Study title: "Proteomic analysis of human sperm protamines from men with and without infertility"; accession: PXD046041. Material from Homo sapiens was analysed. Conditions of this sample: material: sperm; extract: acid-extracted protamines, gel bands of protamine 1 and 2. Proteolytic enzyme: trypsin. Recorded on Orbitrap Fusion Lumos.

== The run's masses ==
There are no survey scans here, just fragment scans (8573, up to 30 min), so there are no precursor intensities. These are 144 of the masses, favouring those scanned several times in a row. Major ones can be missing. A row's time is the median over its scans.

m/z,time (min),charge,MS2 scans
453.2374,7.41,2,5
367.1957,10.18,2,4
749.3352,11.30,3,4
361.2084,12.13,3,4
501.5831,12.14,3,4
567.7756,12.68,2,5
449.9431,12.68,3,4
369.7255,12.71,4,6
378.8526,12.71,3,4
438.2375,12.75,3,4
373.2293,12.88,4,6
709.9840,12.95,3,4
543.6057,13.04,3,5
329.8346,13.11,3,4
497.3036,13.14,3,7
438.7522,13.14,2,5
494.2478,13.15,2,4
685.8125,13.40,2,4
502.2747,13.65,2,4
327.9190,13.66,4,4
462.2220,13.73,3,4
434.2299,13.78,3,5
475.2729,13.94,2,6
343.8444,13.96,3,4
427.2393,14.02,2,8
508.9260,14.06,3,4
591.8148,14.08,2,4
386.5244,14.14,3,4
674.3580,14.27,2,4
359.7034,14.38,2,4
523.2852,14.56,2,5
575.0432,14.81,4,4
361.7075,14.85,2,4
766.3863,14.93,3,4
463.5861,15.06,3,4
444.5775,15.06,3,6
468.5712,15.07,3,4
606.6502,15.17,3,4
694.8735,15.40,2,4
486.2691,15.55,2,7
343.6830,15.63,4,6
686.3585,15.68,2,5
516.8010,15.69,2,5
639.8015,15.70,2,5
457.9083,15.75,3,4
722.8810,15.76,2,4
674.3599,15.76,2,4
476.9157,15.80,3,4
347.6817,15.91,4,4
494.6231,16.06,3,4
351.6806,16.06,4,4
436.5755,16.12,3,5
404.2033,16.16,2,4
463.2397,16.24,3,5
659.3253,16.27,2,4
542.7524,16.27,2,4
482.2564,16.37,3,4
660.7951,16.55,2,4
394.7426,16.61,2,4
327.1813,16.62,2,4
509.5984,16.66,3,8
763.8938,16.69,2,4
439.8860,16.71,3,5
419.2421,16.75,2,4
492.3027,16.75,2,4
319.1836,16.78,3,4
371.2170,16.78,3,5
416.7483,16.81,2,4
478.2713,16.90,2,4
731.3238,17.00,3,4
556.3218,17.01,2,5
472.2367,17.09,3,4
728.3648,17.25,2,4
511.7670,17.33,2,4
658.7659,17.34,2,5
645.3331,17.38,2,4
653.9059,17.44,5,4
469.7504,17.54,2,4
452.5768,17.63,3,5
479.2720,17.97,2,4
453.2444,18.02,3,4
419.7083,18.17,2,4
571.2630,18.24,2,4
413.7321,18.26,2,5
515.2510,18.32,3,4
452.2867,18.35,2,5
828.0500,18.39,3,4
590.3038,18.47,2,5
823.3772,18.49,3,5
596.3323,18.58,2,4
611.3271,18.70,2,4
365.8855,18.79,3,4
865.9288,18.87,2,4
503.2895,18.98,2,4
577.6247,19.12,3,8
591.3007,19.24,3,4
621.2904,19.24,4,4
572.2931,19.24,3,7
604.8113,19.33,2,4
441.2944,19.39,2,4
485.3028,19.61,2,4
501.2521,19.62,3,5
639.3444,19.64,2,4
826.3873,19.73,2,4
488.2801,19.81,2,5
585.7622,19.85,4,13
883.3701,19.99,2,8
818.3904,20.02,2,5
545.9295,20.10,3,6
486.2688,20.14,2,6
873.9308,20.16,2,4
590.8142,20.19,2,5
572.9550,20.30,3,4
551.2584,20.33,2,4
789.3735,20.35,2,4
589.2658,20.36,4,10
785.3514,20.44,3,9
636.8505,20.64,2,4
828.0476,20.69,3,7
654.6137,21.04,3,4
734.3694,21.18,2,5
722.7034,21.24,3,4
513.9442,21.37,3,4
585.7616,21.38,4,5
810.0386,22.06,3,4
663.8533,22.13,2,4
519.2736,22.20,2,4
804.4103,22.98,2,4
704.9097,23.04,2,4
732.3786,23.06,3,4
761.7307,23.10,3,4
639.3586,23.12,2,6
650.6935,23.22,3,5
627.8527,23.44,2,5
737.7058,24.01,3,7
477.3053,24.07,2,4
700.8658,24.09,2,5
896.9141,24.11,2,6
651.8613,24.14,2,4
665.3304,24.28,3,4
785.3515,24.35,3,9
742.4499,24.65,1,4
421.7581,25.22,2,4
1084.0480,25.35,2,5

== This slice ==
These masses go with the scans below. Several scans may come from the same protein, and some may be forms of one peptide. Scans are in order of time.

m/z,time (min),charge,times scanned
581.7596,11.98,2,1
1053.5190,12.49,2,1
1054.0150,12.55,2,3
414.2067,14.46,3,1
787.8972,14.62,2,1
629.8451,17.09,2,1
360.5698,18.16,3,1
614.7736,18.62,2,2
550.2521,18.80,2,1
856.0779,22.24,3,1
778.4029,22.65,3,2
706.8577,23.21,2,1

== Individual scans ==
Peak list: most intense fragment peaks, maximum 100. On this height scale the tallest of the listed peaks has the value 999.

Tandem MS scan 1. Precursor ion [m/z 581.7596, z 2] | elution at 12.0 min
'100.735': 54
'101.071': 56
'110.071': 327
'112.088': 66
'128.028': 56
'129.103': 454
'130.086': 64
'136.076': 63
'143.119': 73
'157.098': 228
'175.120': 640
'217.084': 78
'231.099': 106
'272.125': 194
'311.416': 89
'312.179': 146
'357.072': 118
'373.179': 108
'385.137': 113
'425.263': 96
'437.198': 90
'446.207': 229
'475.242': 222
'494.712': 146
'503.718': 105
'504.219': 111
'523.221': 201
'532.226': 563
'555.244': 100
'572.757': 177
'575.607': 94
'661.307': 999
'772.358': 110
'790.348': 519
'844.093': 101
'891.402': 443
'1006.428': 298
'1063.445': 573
Assignments: 175.120 [y1], 312.179 [y2], 475.242 [y3], 661.307 [y5], 790.348 [y6], 891.402 [y7], 446.207 [y7 2+], 1006.428 [y8], 503.718 [y8 2+], 1063.445 [y9], 532.226 [y9 2+], 157.098 [b2], 272.125 [b3], 373.179 [b4], 494.712 [b9 2+], 437.198 [y7-H2O 2+], 523.221 [y9-H2O 2+], 129.103 [a2], 572.757 [p-H2O 2+], 217.084 [internal DT], 231.099 [internal TE], 110.071 [Imm-H], 112.088 [Imm-R-NH3], 136.076 [Imm-Y], 504.219 [y8 2+ isotope]
Assignment: VGDTEGEYHR 99%

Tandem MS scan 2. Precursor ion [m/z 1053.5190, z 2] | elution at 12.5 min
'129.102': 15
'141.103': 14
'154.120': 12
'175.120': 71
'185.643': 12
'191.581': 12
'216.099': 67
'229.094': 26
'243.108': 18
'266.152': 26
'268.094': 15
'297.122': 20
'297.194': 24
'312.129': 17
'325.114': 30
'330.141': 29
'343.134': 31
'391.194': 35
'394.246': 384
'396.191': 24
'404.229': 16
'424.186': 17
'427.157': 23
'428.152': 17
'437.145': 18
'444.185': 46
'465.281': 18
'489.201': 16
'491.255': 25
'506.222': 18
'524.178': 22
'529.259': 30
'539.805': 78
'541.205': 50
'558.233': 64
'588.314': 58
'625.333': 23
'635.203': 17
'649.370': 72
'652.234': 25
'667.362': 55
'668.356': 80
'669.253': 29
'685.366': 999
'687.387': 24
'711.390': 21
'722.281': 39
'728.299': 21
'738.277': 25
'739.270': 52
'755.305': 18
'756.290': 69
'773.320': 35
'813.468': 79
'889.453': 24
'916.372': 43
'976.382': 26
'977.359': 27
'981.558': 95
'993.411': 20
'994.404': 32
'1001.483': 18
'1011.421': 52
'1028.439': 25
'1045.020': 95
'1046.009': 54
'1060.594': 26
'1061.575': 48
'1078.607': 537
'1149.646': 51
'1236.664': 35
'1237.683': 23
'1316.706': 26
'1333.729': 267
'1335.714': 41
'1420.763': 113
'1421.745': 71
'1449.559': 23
Assignments: 175.120 [y1], 404.229 [y3], 491.255 [y4], 588.314 [y5], 685.366 [y6], 813.468 [y7], 981.558 [y9], 1078.607 [y10], 539.805 [y10 2+], 1149.646 [y11], 1236.664 [y12], 1333.729 [y13], 667.362 [y13 2+], 1420.763 [y14], 216.099 [b2], 330.141 [b3], 444.185 [b4], 558.233 [b5], 773.320 [b7], 1028.439 [b10], 1060.594 [y10-H2O], 1061.575 [y10-NH3], 1316.706 [y13-NH3], 312.129 [b3-H2O], 427.157 [b4-NH3], 541.205 [b5-NH3], 669.253 [b6-NH3], 755.305 [b7-H2O], 756.290 [b7-NH3], 1011.421 [b10-NH3], 1045.020 [p-NH3 2+], 229.094 [internal NN], 243.108 [internal NQ], 266.152 [internal APP], 297.194 [internal PAK], 394.246 [internal PPAK]
Assignment: NTNNNQSPSAPPAKPPSTQR 99%

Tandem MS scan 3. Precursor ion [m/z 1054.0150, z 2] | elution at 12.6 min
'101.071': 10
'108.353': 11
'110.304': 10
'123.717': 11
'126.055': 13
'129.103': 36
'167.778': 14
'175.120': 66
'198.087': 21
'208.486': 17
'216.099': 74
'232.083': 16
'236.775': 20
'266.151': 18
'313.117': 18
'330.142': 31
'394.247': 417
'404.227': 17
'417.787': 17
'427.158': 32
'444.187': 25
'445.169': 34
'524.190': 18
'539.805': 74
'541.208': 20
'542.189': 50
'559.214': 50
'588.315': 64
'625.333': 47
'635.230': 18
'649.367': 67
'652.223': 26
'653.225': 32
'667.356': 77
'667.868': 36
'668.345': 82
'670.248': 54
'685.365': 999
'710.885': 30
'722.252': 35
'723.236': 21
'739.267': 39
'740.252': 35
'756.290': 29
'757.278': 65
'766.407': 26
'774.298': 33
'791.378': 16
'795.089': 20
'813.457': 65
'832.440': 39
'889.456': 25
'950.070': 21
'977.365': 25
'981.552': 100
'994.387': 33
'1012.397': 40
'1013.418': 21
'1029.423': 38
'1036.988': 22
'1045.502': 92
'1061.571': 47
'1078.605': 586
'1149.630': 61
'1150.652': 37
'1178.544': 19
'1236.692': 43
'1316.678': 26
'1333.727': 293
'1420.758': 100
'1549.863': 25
Compared with scan 2, this peptide measures about 0.99 Da heavier. The peaks in common include that scan's y6, y7, y9, y10, y10 2+, y11, y13 and y14. Moved by the same mass: that scan's b5 to 559.214, b7 to 774.298, b10 to 1029.423.
Assignments: 175.120 [y1], 404.227 [y3], 588.315 [y5], 685.365 [y6], 813.457 [y7], 981.552 [y9], 1078.605 [y10], 539.805 [y10 2+], 1149.630 [y11], 1236.692 [y12], 1333.727 [y13], 1420.758 [y14], 710.885 [y14 2+], 889.456 [y17 2+], 216.099 [b2], 330.142 [b3], 444.187 [b4], 559.214 [b5], 774.298 [b7], 1029.423 [b10], 668.345 [y6-NH3], 1061.571 [y10-NH3], 766.407 [y15-NH3 2+], 198.087 [b2-H2O], 313.117 [b3-NH3], 427.158 [b4-NH3], 541.208 [b5-H2O], 542.189 [b5-NH3], 670.248 [b6-NH3], 756.290 [b7-H2O], 757.278 [b7-NH3], 1012.397 [b10-NH3], 1045.502 [p-NH3 2+], 266.151 [internal APP], 394.247 [internal PPAK], 445.169 [internal TNNN(+0.98)], 101.071 [Imm-Q]
Assignment: NTNNN(+0.98)QSPSAPPAKPPSTQR 90% / NTNN(+0.98)NQSPSAPPAKPPSTQR 5%
Same sequence; the site is what is uncertain.

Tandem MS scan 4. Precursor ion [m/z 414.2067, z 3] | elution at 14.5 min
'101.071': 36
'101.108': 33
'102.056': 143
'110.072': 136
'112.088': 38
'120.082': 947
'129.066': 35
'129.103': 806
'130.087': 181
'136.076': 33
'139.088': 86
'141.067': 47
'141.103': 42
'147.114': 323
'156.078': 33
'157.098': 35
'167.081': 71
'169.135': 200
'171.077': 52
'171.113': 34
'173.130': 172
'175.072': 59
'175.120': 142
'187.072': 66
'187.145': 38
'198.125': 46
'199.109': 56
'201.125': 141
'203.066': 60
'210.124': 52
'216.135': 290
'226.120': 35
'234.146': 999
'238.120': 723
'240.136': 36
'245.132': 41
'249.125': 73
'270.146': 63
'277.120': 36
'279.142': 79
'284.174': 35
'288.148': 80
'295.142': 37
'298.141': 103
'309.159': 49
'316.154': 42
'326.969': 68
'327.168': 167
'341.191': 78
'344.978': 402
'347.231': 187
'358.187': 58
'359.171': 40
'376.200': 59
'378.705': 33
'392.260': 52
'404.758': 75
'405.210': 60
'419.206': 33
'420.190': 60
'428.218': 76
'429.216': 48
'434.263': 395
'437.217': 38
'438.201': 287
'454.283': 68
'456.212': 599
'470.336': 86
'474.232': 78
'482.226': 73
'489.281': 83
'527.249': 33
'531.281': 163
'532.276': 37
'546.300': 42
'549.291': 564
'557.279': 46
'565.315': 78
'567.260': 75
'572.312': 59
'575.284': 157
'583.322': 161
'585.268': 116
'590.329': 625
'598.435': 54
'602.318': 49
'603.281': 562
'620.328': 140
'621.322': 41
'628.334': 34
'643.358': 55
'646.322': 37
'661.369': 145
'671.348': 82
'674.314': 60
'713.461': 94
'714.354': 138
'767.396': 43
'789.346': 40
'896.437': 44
Assignments: 147.114 [y1], 234.146 [y2], 347.231 [y3], 434.263 [y4], 549.291 [y5], 620.328 [y6], 767.396 [y7], 896.437 [y8], 129.103 [y1-H2O], 130.087 [y1-NH3], 216.135 [y2-H2O], 531.281 [y5-H2O], 602.318 [y6-H2O], 327.168 [b3-H2O], 456.212 [b4-H2O], 603.281 [b5-H2O], 674.314 [b6-H2O], 789.346 [b7-H2O], 102.056 [a1], 173.130 [internal SI-CO], 175.072 [internal DS-CO], 187.072 [internal AD], 201.125 [internal SI], 203.066 [internal DS], 249.125 [internal EF-CO], 277.120 [internal EF], 298.141 [internal DSI-H2O], 316.154 [internal DSI], 101.108 [Imm-K], 120.082 [Imm-F]
Assignment: ESKEFADSISK 99%

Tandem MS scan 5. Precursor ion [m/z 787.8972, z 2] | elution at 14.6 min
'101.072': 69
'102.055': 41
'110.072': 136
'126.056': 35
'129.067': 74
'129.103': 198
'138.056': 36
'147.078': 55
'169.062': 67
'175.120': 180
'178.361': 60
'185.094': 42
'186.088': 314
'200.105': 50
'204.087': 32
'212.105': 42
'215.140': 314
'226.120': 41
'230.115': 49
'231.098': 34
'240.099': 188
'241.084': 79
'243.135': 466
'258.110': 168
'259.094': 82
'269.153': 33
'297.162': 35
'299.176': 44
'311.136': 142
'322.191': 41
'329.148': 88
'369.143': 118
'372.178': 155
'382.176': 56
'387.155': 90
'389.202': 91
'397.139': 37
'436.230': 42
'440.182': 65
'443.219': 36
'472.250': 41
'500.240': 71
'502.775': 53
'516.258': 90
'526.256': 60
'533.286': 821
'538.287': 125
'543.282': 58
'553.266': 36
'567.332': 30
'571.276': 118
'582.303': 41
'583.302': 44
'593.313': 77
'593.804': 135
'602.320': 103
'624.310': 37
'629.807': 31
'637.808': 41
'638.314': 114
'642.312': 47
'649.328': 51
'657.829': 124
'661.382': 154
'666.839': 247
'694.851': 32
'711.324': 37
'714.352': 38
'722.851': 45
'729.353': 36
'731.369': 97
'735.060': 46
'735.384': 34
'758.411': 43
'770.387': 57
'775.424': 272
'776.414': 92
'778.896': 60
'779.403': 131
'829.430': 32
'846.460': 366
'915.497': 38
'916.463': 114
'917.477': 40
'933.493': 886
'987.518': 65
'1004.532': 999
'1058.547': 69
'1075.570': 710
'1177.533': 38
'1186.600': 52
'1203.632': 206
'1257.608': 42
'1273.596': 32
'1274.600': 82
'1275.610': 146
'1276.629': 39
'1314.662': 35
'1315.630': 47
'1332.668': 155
Assignments: 175.120 [y1], 322.191 [y2], 436.230 [y3], 533.286 [y4], 661.382 [y5], 775.424 [y6], 846.460 [y7], 933.493 [y8], 1004.532 [y9], 502.775 [y9 2+], 1075.570 [y10], 538.287 [y10 2+], 1203.632 [y11], 602.320 [y11 2+], 1332.668 [y12], 666.839 [y12 2+], 731.369 [y13 2+], 243.135 [b2], 372.178 [b3], 500.240 [b4], 571.276 [b5], 642.312 [b6], 729.353 [b7], 516.258 [y4-NH3], 829.430 [y7-NH3], 915.497 [y8-H2O], 916.463 [y8-NH3], 987.518 [y9-NH3], 1058.547 [y10-NH3], 1186.600 [y11-NH3], 593.313 [y11-H2O 2+], 593.804 [y11-NH3 2+], 1314.662 [y12-H2O], 1315.630 [y12-NH3], 657.829 [y12-H2O 2+], 722.851 [y13-NH3 2+], 553.266 [b5-H2O], 624.310 [b6-H2O], 711.324 [b7-H2O], 215.140 [a2], 543.282 [a5], 778.896 [p-H2O 2+], 186.088 [internal AN], 200.105 [internal QA], 212.105 [internal PN], 230.115 [internal AAS], 231.098 [internal EE-CO], 240.099 [internal EQ-H2O], 241.084 [internal EE-H2O], 258.110 [internal EQ], 259.094 [internal EE], 311.136 [internal EQA-H2O], 329.148 [internal EQA], 369.143 [internal EEQ-H2O], 387.155 [internal EEQ], 101.072 [Imm-Q], 102.055 [Imm-E]
Assignment: LEEQAASANKPNFR 99%

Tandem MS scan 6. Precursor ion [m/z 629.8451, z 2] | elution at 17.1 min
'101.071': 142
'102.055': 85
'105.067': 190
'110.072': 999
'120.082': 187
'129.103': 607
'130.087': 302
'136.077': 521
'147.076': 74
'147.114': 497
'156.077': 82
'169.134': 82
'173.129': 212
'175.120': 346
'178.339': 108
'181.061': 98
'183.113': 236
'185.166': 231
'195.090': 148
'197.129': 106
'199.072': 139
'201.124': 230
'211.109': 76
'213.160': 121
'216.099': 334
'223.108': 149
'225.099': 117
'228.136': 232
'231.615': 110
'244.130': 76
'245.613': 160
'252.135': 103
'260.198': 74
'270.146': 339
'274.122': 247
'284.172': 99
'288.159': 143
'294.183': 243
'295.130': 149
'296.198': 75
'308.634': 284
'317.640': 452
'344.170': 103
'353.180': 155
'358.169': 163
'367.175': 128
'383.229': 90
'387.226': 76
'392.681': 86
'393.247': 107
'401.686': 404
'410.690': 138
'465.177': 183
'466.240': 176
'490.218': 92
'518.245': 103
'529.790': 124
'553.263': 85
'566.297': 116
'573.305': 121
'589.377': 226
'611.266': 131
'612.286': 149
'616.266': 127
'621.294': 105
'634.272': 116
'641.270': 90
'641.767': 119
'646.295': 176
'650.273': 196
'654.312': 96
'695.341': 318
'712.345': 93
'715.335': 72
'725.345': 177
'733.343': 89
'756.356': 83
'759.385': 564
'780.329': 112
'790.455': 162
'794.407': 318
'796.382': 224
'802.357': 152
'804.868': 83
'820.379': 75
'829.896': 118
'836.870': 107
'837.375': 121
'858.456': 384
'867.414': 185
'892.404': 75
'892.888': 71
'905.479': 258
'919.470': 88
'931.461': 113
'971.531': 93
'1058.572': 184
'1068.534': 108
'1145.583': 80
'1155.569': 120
Assignments: 147.114 [y1], 284.172 [y2], 518.245 [y4], 646.295 [y5], 759.385 [y6], 858.456 [y7], 971.531 [y8], 1058.572 [y9], 529.790 [y9 2+], 573.305 [y10 2+], 201.124 [b2], 288.159 [b3], 129.103 [y1-H2O], 130.087 [y1-NH3], 183.113 [b2-H2O], 270.146 [b3-H2O], 383.229 [b4-H2O], 173.129 [a2], 387.226 [internal SSLV], 101.071 [Imm-Q], 110.072 [Imm-H]
Assignment: LSSLVIQM(+31.99)AHK 90%

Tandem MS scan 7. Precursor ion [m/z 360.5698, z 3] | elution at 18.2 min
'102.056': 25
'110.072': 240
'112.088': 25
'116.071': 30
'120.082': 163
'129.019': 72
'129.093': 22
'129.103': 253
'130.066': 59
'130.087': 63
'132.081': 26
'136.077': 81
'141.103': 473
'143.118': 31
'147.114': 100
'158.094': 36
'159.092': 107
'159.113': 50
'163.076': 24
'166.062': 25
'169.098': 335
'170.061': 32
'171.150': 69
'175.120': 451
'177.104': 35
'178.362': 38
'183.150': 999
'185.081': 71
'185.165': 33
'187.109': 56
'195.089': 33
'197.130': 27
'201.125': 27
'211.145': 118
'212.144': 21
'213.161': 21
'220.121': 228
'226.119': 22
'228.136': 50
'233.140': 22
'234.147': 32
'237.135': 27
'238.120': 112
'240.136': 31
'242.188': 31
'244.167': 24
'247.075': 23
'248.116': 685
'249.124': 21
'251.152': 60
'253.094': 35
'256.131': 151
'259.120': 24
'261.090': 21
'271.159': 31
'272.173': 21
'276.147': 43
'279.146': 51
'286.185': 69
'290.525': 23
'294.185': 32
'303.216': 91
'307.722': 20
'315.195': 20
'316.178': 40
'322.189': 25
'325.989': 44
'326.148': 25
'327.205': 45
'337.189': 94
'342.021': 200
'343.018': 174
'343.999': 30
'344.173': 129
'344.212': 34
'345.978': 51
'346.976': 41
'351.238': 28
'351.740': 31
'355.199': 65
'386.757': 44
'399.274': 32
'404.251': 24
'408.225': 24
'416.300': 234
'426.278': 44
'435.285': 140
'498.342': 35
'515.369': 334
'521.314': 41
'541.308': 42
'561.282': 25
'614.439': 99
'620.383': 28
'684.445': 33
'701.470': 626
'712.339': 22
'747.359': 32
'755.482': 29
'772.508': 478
Assignments: 175.120 [y1], 303.216 [y2], 416.300 [y3], 515.369 [y4], 614.439 [y5], 307.722 [y5 2+], 701.470 [y6], 351.238 [y6 2+], 772.508 [y7], 386.757 [y7 2+], 435.285 [y8 2+], 290.525 [y8 3+], 211.145 [b2], 158.094 [y1-NH3], 399.274 [y3-NH3], 498.342 [y4-NH3], 684.445 [y6-NH3], 755.482 [y7-NH3], 426.278 [y8-H2O 2+], 183.150 [a2], 141.103 [internal PA-CO], 159.113 [internal SV-CO], 169.098 [internal PA], 185.165 [internal VL-CO], 187.109 [internal SV], 213.161 [internal VL], 238.120 [internal PAS-H2O], 242.188 [internal LK], 256.131 [internal PAS], 355.199 [internal PASV], 112.088 [Imm-R-NH3]
Assignment: PIPASVVLKR 99%

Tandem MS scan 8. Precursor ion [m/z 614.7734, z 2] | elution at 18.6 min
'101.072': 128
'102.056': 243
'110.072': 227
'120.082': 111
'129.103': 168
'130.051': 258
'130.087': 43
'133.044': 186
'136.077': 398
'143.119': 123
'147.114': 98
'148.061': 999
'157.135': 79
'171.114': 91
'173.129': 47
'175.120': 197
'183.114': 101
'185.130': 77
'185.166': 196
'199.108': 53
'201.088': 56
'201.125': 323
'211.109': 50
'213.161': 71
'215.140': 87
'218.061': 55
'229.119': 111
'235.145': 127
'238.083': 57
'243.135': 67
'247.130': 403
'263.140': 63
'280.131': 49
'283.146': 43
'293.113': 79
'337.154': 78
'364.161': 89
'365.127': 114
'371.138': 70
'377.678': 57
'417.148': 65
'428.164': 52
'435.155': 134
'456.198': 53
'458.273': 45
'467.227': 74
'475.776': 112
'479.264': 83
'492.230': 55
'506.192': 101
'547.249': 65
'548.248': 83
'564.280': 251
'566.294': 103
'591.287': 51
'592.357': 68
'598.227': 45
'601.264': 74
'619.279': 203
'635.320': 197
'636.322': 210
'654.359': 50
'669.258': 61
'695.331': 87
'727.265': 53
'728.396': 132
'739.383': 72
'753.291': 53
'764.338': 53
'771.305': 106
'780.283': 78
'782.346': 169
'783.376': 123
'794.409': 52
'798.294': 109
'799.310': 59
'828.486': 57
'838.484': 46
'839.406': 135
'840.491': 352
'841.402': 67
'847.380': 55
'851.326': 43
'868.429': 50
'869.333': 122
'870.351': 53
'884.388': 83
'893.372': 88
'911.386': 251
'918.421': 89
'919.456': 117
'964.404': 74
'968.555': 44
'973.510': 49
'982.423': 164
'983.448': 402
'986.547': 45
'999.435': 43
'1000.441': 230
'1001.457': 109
Assignments: 148.061 [y1], 247.130 [y2], 185.130 [b2], 548.248 [b5], 619.279 [b6], 782.346 [b7], 911.386 [b8], 982.423 [b9], 130.051 [y1-H2O], 229.119 [y2-H2O], 601.264 [b6-H2O], 764.338 [b7-H2O], 893.372 [b8-H2O], 918.421 [b9-CH4SO], 157.135 [a2], 591.287 [a6], 435.155 [internal ASEM(+15.99)], 102.056 [Imm-E], 136.077 [Imm-Y]
Assignment: IASEM(+15.99)AYEAVE 99%

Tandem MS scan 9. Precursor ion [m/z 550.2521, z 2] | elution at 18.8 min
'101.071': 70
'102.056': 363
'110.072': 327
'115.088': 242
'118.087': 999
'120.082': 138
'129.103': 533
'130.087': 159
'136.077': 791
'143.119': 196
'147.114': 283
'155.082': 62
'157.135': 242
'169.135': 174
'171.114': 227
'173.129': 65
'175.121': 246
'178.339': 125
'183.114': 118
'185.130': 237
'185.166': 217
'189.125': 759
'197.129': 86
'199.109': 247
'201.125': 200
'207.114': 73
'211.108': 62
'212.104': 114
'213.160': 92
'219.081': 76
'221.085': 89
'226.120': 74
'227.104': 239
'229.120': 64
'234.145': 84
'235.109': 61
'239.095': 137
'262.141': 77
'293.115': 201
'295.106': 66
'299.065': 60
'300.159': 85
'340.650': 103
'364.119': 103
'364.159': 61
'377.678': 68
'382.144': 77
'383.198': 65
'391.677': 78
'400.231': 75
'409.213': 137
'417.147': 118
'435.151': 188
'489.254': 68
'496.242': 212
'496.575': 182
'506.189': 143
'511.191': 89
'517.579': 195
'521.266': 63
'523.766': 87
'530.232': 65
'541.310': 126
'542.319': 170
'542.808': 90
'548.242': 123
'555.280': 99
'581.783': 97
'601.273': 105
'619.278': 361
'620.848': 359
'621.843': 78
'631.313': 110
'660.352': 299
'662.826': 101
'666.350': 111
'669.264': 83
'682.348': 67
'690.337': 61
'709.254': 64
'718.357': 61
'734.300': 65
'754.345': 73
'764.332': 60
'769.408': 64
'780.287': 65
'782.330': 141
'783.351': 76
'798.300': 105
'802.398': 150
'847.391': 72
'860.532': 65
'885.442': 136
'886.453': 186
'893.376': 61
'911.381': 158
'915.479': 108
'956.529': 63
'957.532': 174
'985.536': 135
Against scan 8, the neutral mass is about 129.04 Da lighter. Shared peaks include that scan's b2, b5, b6 and b8. Shifted by that mass: that scan's y2 to 118.087 (y1 here).
Assignments: 118.087 [y1], 189.125 [y2], 185.130 [b2], 548.242 [b5], 619.278 [b6], 911.381 [b8], 171.114 [y2-H2O], 300.159 [y3-H2O], 383.198 [b4-H2O], 530.232 [b5-H2O], 555.280 [b6-CH4SO], 601.273 [b6-H2O], 764.332 [b7-H2O], 847.391 [b8-CH4SO], 893.376 [b8-H2O], 157.135 [a2], 364.119 [internal SEM(+15.99)], 382.144 [internal M(+15.99)AY], 511.191 [internal EM(+15.99)AY], 102.056 [Imm-E], 136.077 [Imm-Y]
Assignment: IASEM(+15.99)AYEAV 99%

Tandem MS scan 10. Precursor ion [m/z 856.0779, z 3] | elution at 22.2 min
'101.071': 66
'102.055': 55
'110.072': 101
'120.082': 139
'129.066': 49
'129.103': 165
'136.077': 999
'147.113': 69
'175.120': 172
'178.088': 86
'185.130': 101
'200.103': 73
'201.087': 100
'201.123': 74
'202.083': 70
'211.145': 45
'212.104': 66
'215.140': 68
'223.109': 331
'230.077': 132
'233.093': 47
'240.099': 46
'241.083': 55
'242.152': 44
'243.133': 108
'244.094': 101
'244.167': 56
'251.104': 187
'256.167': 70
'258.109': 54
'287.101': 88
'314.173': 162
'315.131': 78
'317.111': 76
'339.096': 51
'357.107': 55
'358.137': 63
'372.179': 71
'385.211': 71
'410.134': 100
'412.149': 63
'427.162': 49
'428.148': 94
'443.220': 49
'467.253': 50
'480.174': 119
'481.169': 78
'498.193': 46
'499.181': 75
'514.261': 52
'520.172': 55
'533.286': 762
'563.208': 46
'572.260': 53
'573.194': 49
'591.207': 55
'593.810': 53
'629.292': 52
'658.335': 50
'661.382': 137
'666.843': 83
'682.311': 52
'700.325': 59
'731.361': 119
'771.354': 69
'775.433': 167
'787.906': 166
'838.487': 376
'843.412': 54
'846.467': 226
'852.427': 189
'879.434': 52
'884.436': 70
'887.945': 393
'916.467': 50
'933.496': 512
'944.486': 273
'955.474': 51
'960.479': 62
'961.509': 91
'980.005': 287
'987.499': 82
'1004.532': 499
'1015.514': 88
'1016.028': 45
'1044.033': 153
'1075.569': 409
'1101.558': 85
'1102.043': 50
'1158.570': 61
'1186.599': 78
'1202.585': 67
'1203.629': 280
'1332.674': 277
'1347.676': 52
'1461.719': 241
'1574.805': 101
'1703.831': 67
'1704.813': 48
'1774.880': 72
Relative to scan 5, this peptide measures about 991.43 Da heavier. The peaks in common include scan 5's y7, y8, y9, y10, y11, y12, y12 2+ and y13 2+.
Assignments: 175.120 [y1], 533.286 [y4], 661.382 [y5], 846.467 [y7], 933.496 [y8], 467.253 [y8 2+], 1004.532 [y9], 1075.569 [y10], 1203.629 [y11], 1332.674 [y12], 666.843 [y12 2+], 1461.719 [y13], 731.361 [y13 2+], 1574.805 [y14], 787.906 [y14 2+], 1703.831 [y15], 852.427 [y15 2+], 1774.880 [y16], 887.945 [y16 2+], 944.486 [y17 2+], 980.005 [y18 2+], 1044.033 [y20 2+], 1101.558 [y21 2+], 1158.570 [y22 2+], 251.104 [b2], 480.174 [b4], 916.467 [y8-NH3], 987.499 [y9-NH3], 1186.599 [y11-NH3], 593.810 [y11-NH3 2+], 843.412 [y15-H2O 2+], 879.434 [y16-NH3 2+], 233.093 [b2-H2O], 520.172 [b5-NH3], 591.207 [b6-NH3], 223.109 [a2], 129.066 [internal GA], 185.130 [internal AL], 200.103 [internal QA], 201.087 [internal AE], 202.083 [internal SN], 212.104 [internal PN], 215.140 [internal EL-CO], 230.077 [internal ND], 240.099 [internal EQ-H2O], 243.133 [internal EL], 244.094 [internal DGA], 256.167 [internal AAL], 258.109 [internal EQ], 287.101 [internal NDG], 314.173 [internal LAE], 315.131 [internal DGAA], 317.111 [internal SND], 358.137 [internal NDGA], 372.179 [internal ELE], 385.211 [internal ALAE], 101.071 [Imm-Q], 102.055 [Imm-E], 120.082 [Imm-F], 136.077 [Imm-Y]
Assignment: YSNDGAALAELEEQAASANKPNFR 99%

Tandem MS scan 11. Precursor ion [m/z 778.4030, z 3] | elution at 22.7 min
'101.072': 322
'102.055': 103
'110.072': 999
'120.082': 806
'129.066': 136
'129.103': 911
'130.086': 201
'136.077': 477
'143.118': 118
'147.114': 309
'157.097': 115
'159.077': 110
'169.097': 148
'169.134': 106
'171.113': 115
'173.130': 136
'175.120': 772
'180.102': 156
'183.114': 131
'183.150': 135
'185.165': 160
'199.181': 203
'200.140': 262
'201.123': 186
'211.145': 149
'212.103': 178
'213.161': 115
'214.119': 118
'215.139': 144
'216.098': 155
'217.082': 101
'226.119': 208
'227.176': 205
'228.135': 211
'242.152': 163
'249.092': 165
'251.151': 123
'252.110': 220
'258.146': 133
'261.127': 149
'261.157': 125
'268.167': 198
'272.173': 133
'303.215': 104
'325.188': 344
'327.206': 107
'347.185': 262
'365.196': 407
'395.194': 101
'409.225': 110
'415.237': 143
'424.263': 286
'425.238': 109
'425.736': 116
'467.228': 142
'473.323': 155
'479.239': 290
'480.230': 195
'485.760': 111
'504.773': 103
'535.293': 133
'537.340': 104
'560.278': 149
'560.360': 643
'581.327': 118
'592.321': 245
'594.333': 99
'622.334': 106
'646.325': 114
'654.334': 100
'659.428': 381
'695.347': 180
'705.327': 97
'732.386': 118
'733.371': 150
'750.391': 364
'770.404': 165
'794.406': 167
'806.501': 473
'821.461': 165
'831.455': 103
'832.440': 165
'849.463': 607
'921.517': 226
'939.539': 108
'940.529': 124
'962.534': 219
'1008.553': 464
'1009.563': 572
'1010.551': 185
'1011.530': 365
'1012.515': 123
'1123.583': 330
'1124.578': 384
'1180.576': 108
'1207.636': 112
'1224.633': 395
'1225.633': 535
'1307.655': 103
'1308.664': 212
Assignments: 175.120 [y1], 303.215 [y2], 473.323 [y4], 560.360 [y5], 659.428 [y6], 806.501 [y7], 921.517 [y8], 1008.553 [y9], 504.773 [y9 2+], 1123.583 [y10], 1224.633 [y11], 228.135 [b2], 365.196 [b3], 479.239 [b4], 592.321 [b5], 347.185 [b6 2+], 750.391 [b7], 849.463 [b8], 425.238 [b8 2+], 962.534 [b9], 272.173 [y5-NH3 2+], 732.386 [b7-H2O], 733.371 [b7-NH3], 831.455 [b8-H2O], 832.440 [b8-NH3], 1307.655 [b12-H2O], 654.334 [b12-H2O 2+], 200.140 [a2], 129.103 [internal GV-CO], 143.118 [internal AV-CO], 157.097 [internal GV], 159.077 [internal TG], 171.113 [internal AV], 185.165 [internal VL-CO], 213.161 [internal VL], 215.139 [internal IT], 217.082 [internal TD], 249.092 [internal M(+15.99)T], 251.151 [internal LH], 252.110 [internal HN], 258.146 [internal TGV], 261.127 [internal LM(+15.99)], 110.072 [Imm-H], 120.082 [Imm-F], 425.736 [b8 2+ isotope], 1009.563 [y9 isotope], 1124.578 [y10 isotope], 1225.633 [y11 isotope]
Assignment: NLHNITGVLM(+15.99)TDSDFVSAVKR 99%

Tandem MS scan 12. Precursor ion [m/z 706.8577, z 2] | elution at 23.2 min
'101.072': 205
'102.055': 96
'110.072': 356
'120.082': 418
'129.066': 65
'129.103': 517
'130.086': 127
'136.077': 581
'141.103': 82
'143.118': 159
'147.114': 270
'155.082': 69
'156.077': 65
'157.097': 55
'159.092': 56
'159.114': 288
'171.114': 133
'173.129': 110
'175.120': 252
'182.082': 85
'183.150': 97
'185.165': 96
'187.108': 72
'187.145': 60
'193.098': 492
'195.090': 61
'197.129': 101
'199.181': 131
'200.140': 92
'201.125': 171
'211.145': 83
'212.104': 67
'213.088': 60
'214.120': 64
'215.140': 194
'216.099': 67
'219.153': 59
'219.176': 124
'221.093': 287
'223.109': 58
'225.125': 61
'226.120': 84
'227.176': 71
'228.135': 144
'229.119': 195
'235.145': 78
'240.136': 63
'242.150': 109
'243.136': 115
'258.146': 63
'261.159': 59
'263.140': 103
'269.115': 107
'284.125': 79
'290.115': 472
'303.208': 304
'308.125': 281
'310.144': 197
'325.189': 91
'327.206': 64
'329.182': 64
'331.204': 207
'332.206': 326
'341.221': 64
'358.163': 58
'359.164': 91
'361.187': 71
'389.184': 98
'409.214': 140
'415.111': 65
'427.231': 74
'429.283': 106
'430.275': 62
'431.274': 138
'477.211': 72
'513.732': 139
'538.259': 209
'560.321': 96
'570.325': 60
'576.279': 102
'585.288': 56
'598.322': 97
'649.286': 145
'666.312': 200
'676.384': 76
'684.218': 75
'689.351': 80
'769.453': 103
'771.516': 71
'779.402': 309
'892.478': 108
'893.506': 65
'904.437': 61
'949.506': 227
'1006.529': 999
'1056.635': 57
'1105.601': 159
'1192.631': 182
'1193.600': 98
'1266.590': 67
Assignments: 147.114 [y1], 310.144 [y2], 409.214 [y3], 538.259 [y4], 666.312 [y5], 779.402 [y6], 892.478 [y7], 949.506 [y8], 1006.529 [y9], 1105.601 [y10], 1192.631 [y11], 221.093 [b2], 308.125 [b3], 129.103 [y1-H2O], 130.086 [y1-NH3], 649.286 [y5-NH3], 290.115 [b3-H2O], 389.184 [b4-H2O], 193.098 [a2], 214.120 [internal VGG], 228.135 [internal GGL], 327.206 [internal VGGL], 341.221 [internal GGLL], 101.072 [Imm-Q], 102.055 [Imm-E], 136.077 [Imm-Y]
Assignment: GYSVGGLLQEVM(+31.99)K 90%

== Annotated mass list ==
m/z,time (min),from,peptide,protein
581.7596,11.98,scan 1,VGDTEGEYHR,AKAP4
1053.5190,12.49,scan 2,NTNNNQSPSAPPAKPPSTQR,AKAP4
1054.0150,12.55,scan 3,NTNNN(+0.98)QSPSAPPAKPPSTQR (site uncertain),AKAP4
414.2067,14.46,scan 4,ESKEFADSISK,AKAP4
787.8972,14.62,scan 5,LEEQAASANKPNFR,AKAP4
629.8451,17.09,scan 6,LSSLVIQM(+31.99)AHK,AKAP4
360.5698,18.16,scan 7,PIPASVVLKR,AKAP4
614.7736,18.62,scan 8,IASEM(+15.99)AYEAVE,AKAP4
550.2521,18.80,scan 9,IASEM(+15.99)AYEAV,AKAP4
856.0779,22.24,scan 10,YSNDGAALAELEEQAASANKPNFR,AKAP4
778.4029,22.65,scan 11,NLHNITGVLM(+15.99)TDSDFVSAVKR,AKAP4
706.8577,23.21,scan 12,GYSVGGLLQEVM(+31.99)K,AKAP4

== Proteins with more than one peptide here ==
- Scans 1, 2, 3, 4, 5, 6, 7, 8, 9, 10, 11 and 12: 11 peptides of A-kinase anchor protein 4 (AKAP4, Q5JQC9). These scans cover residues 140-149, 184-203, 224-234, 270-280, 321-331, 360-369, 389-409, 714-737 and 815-827 of its 854 residues.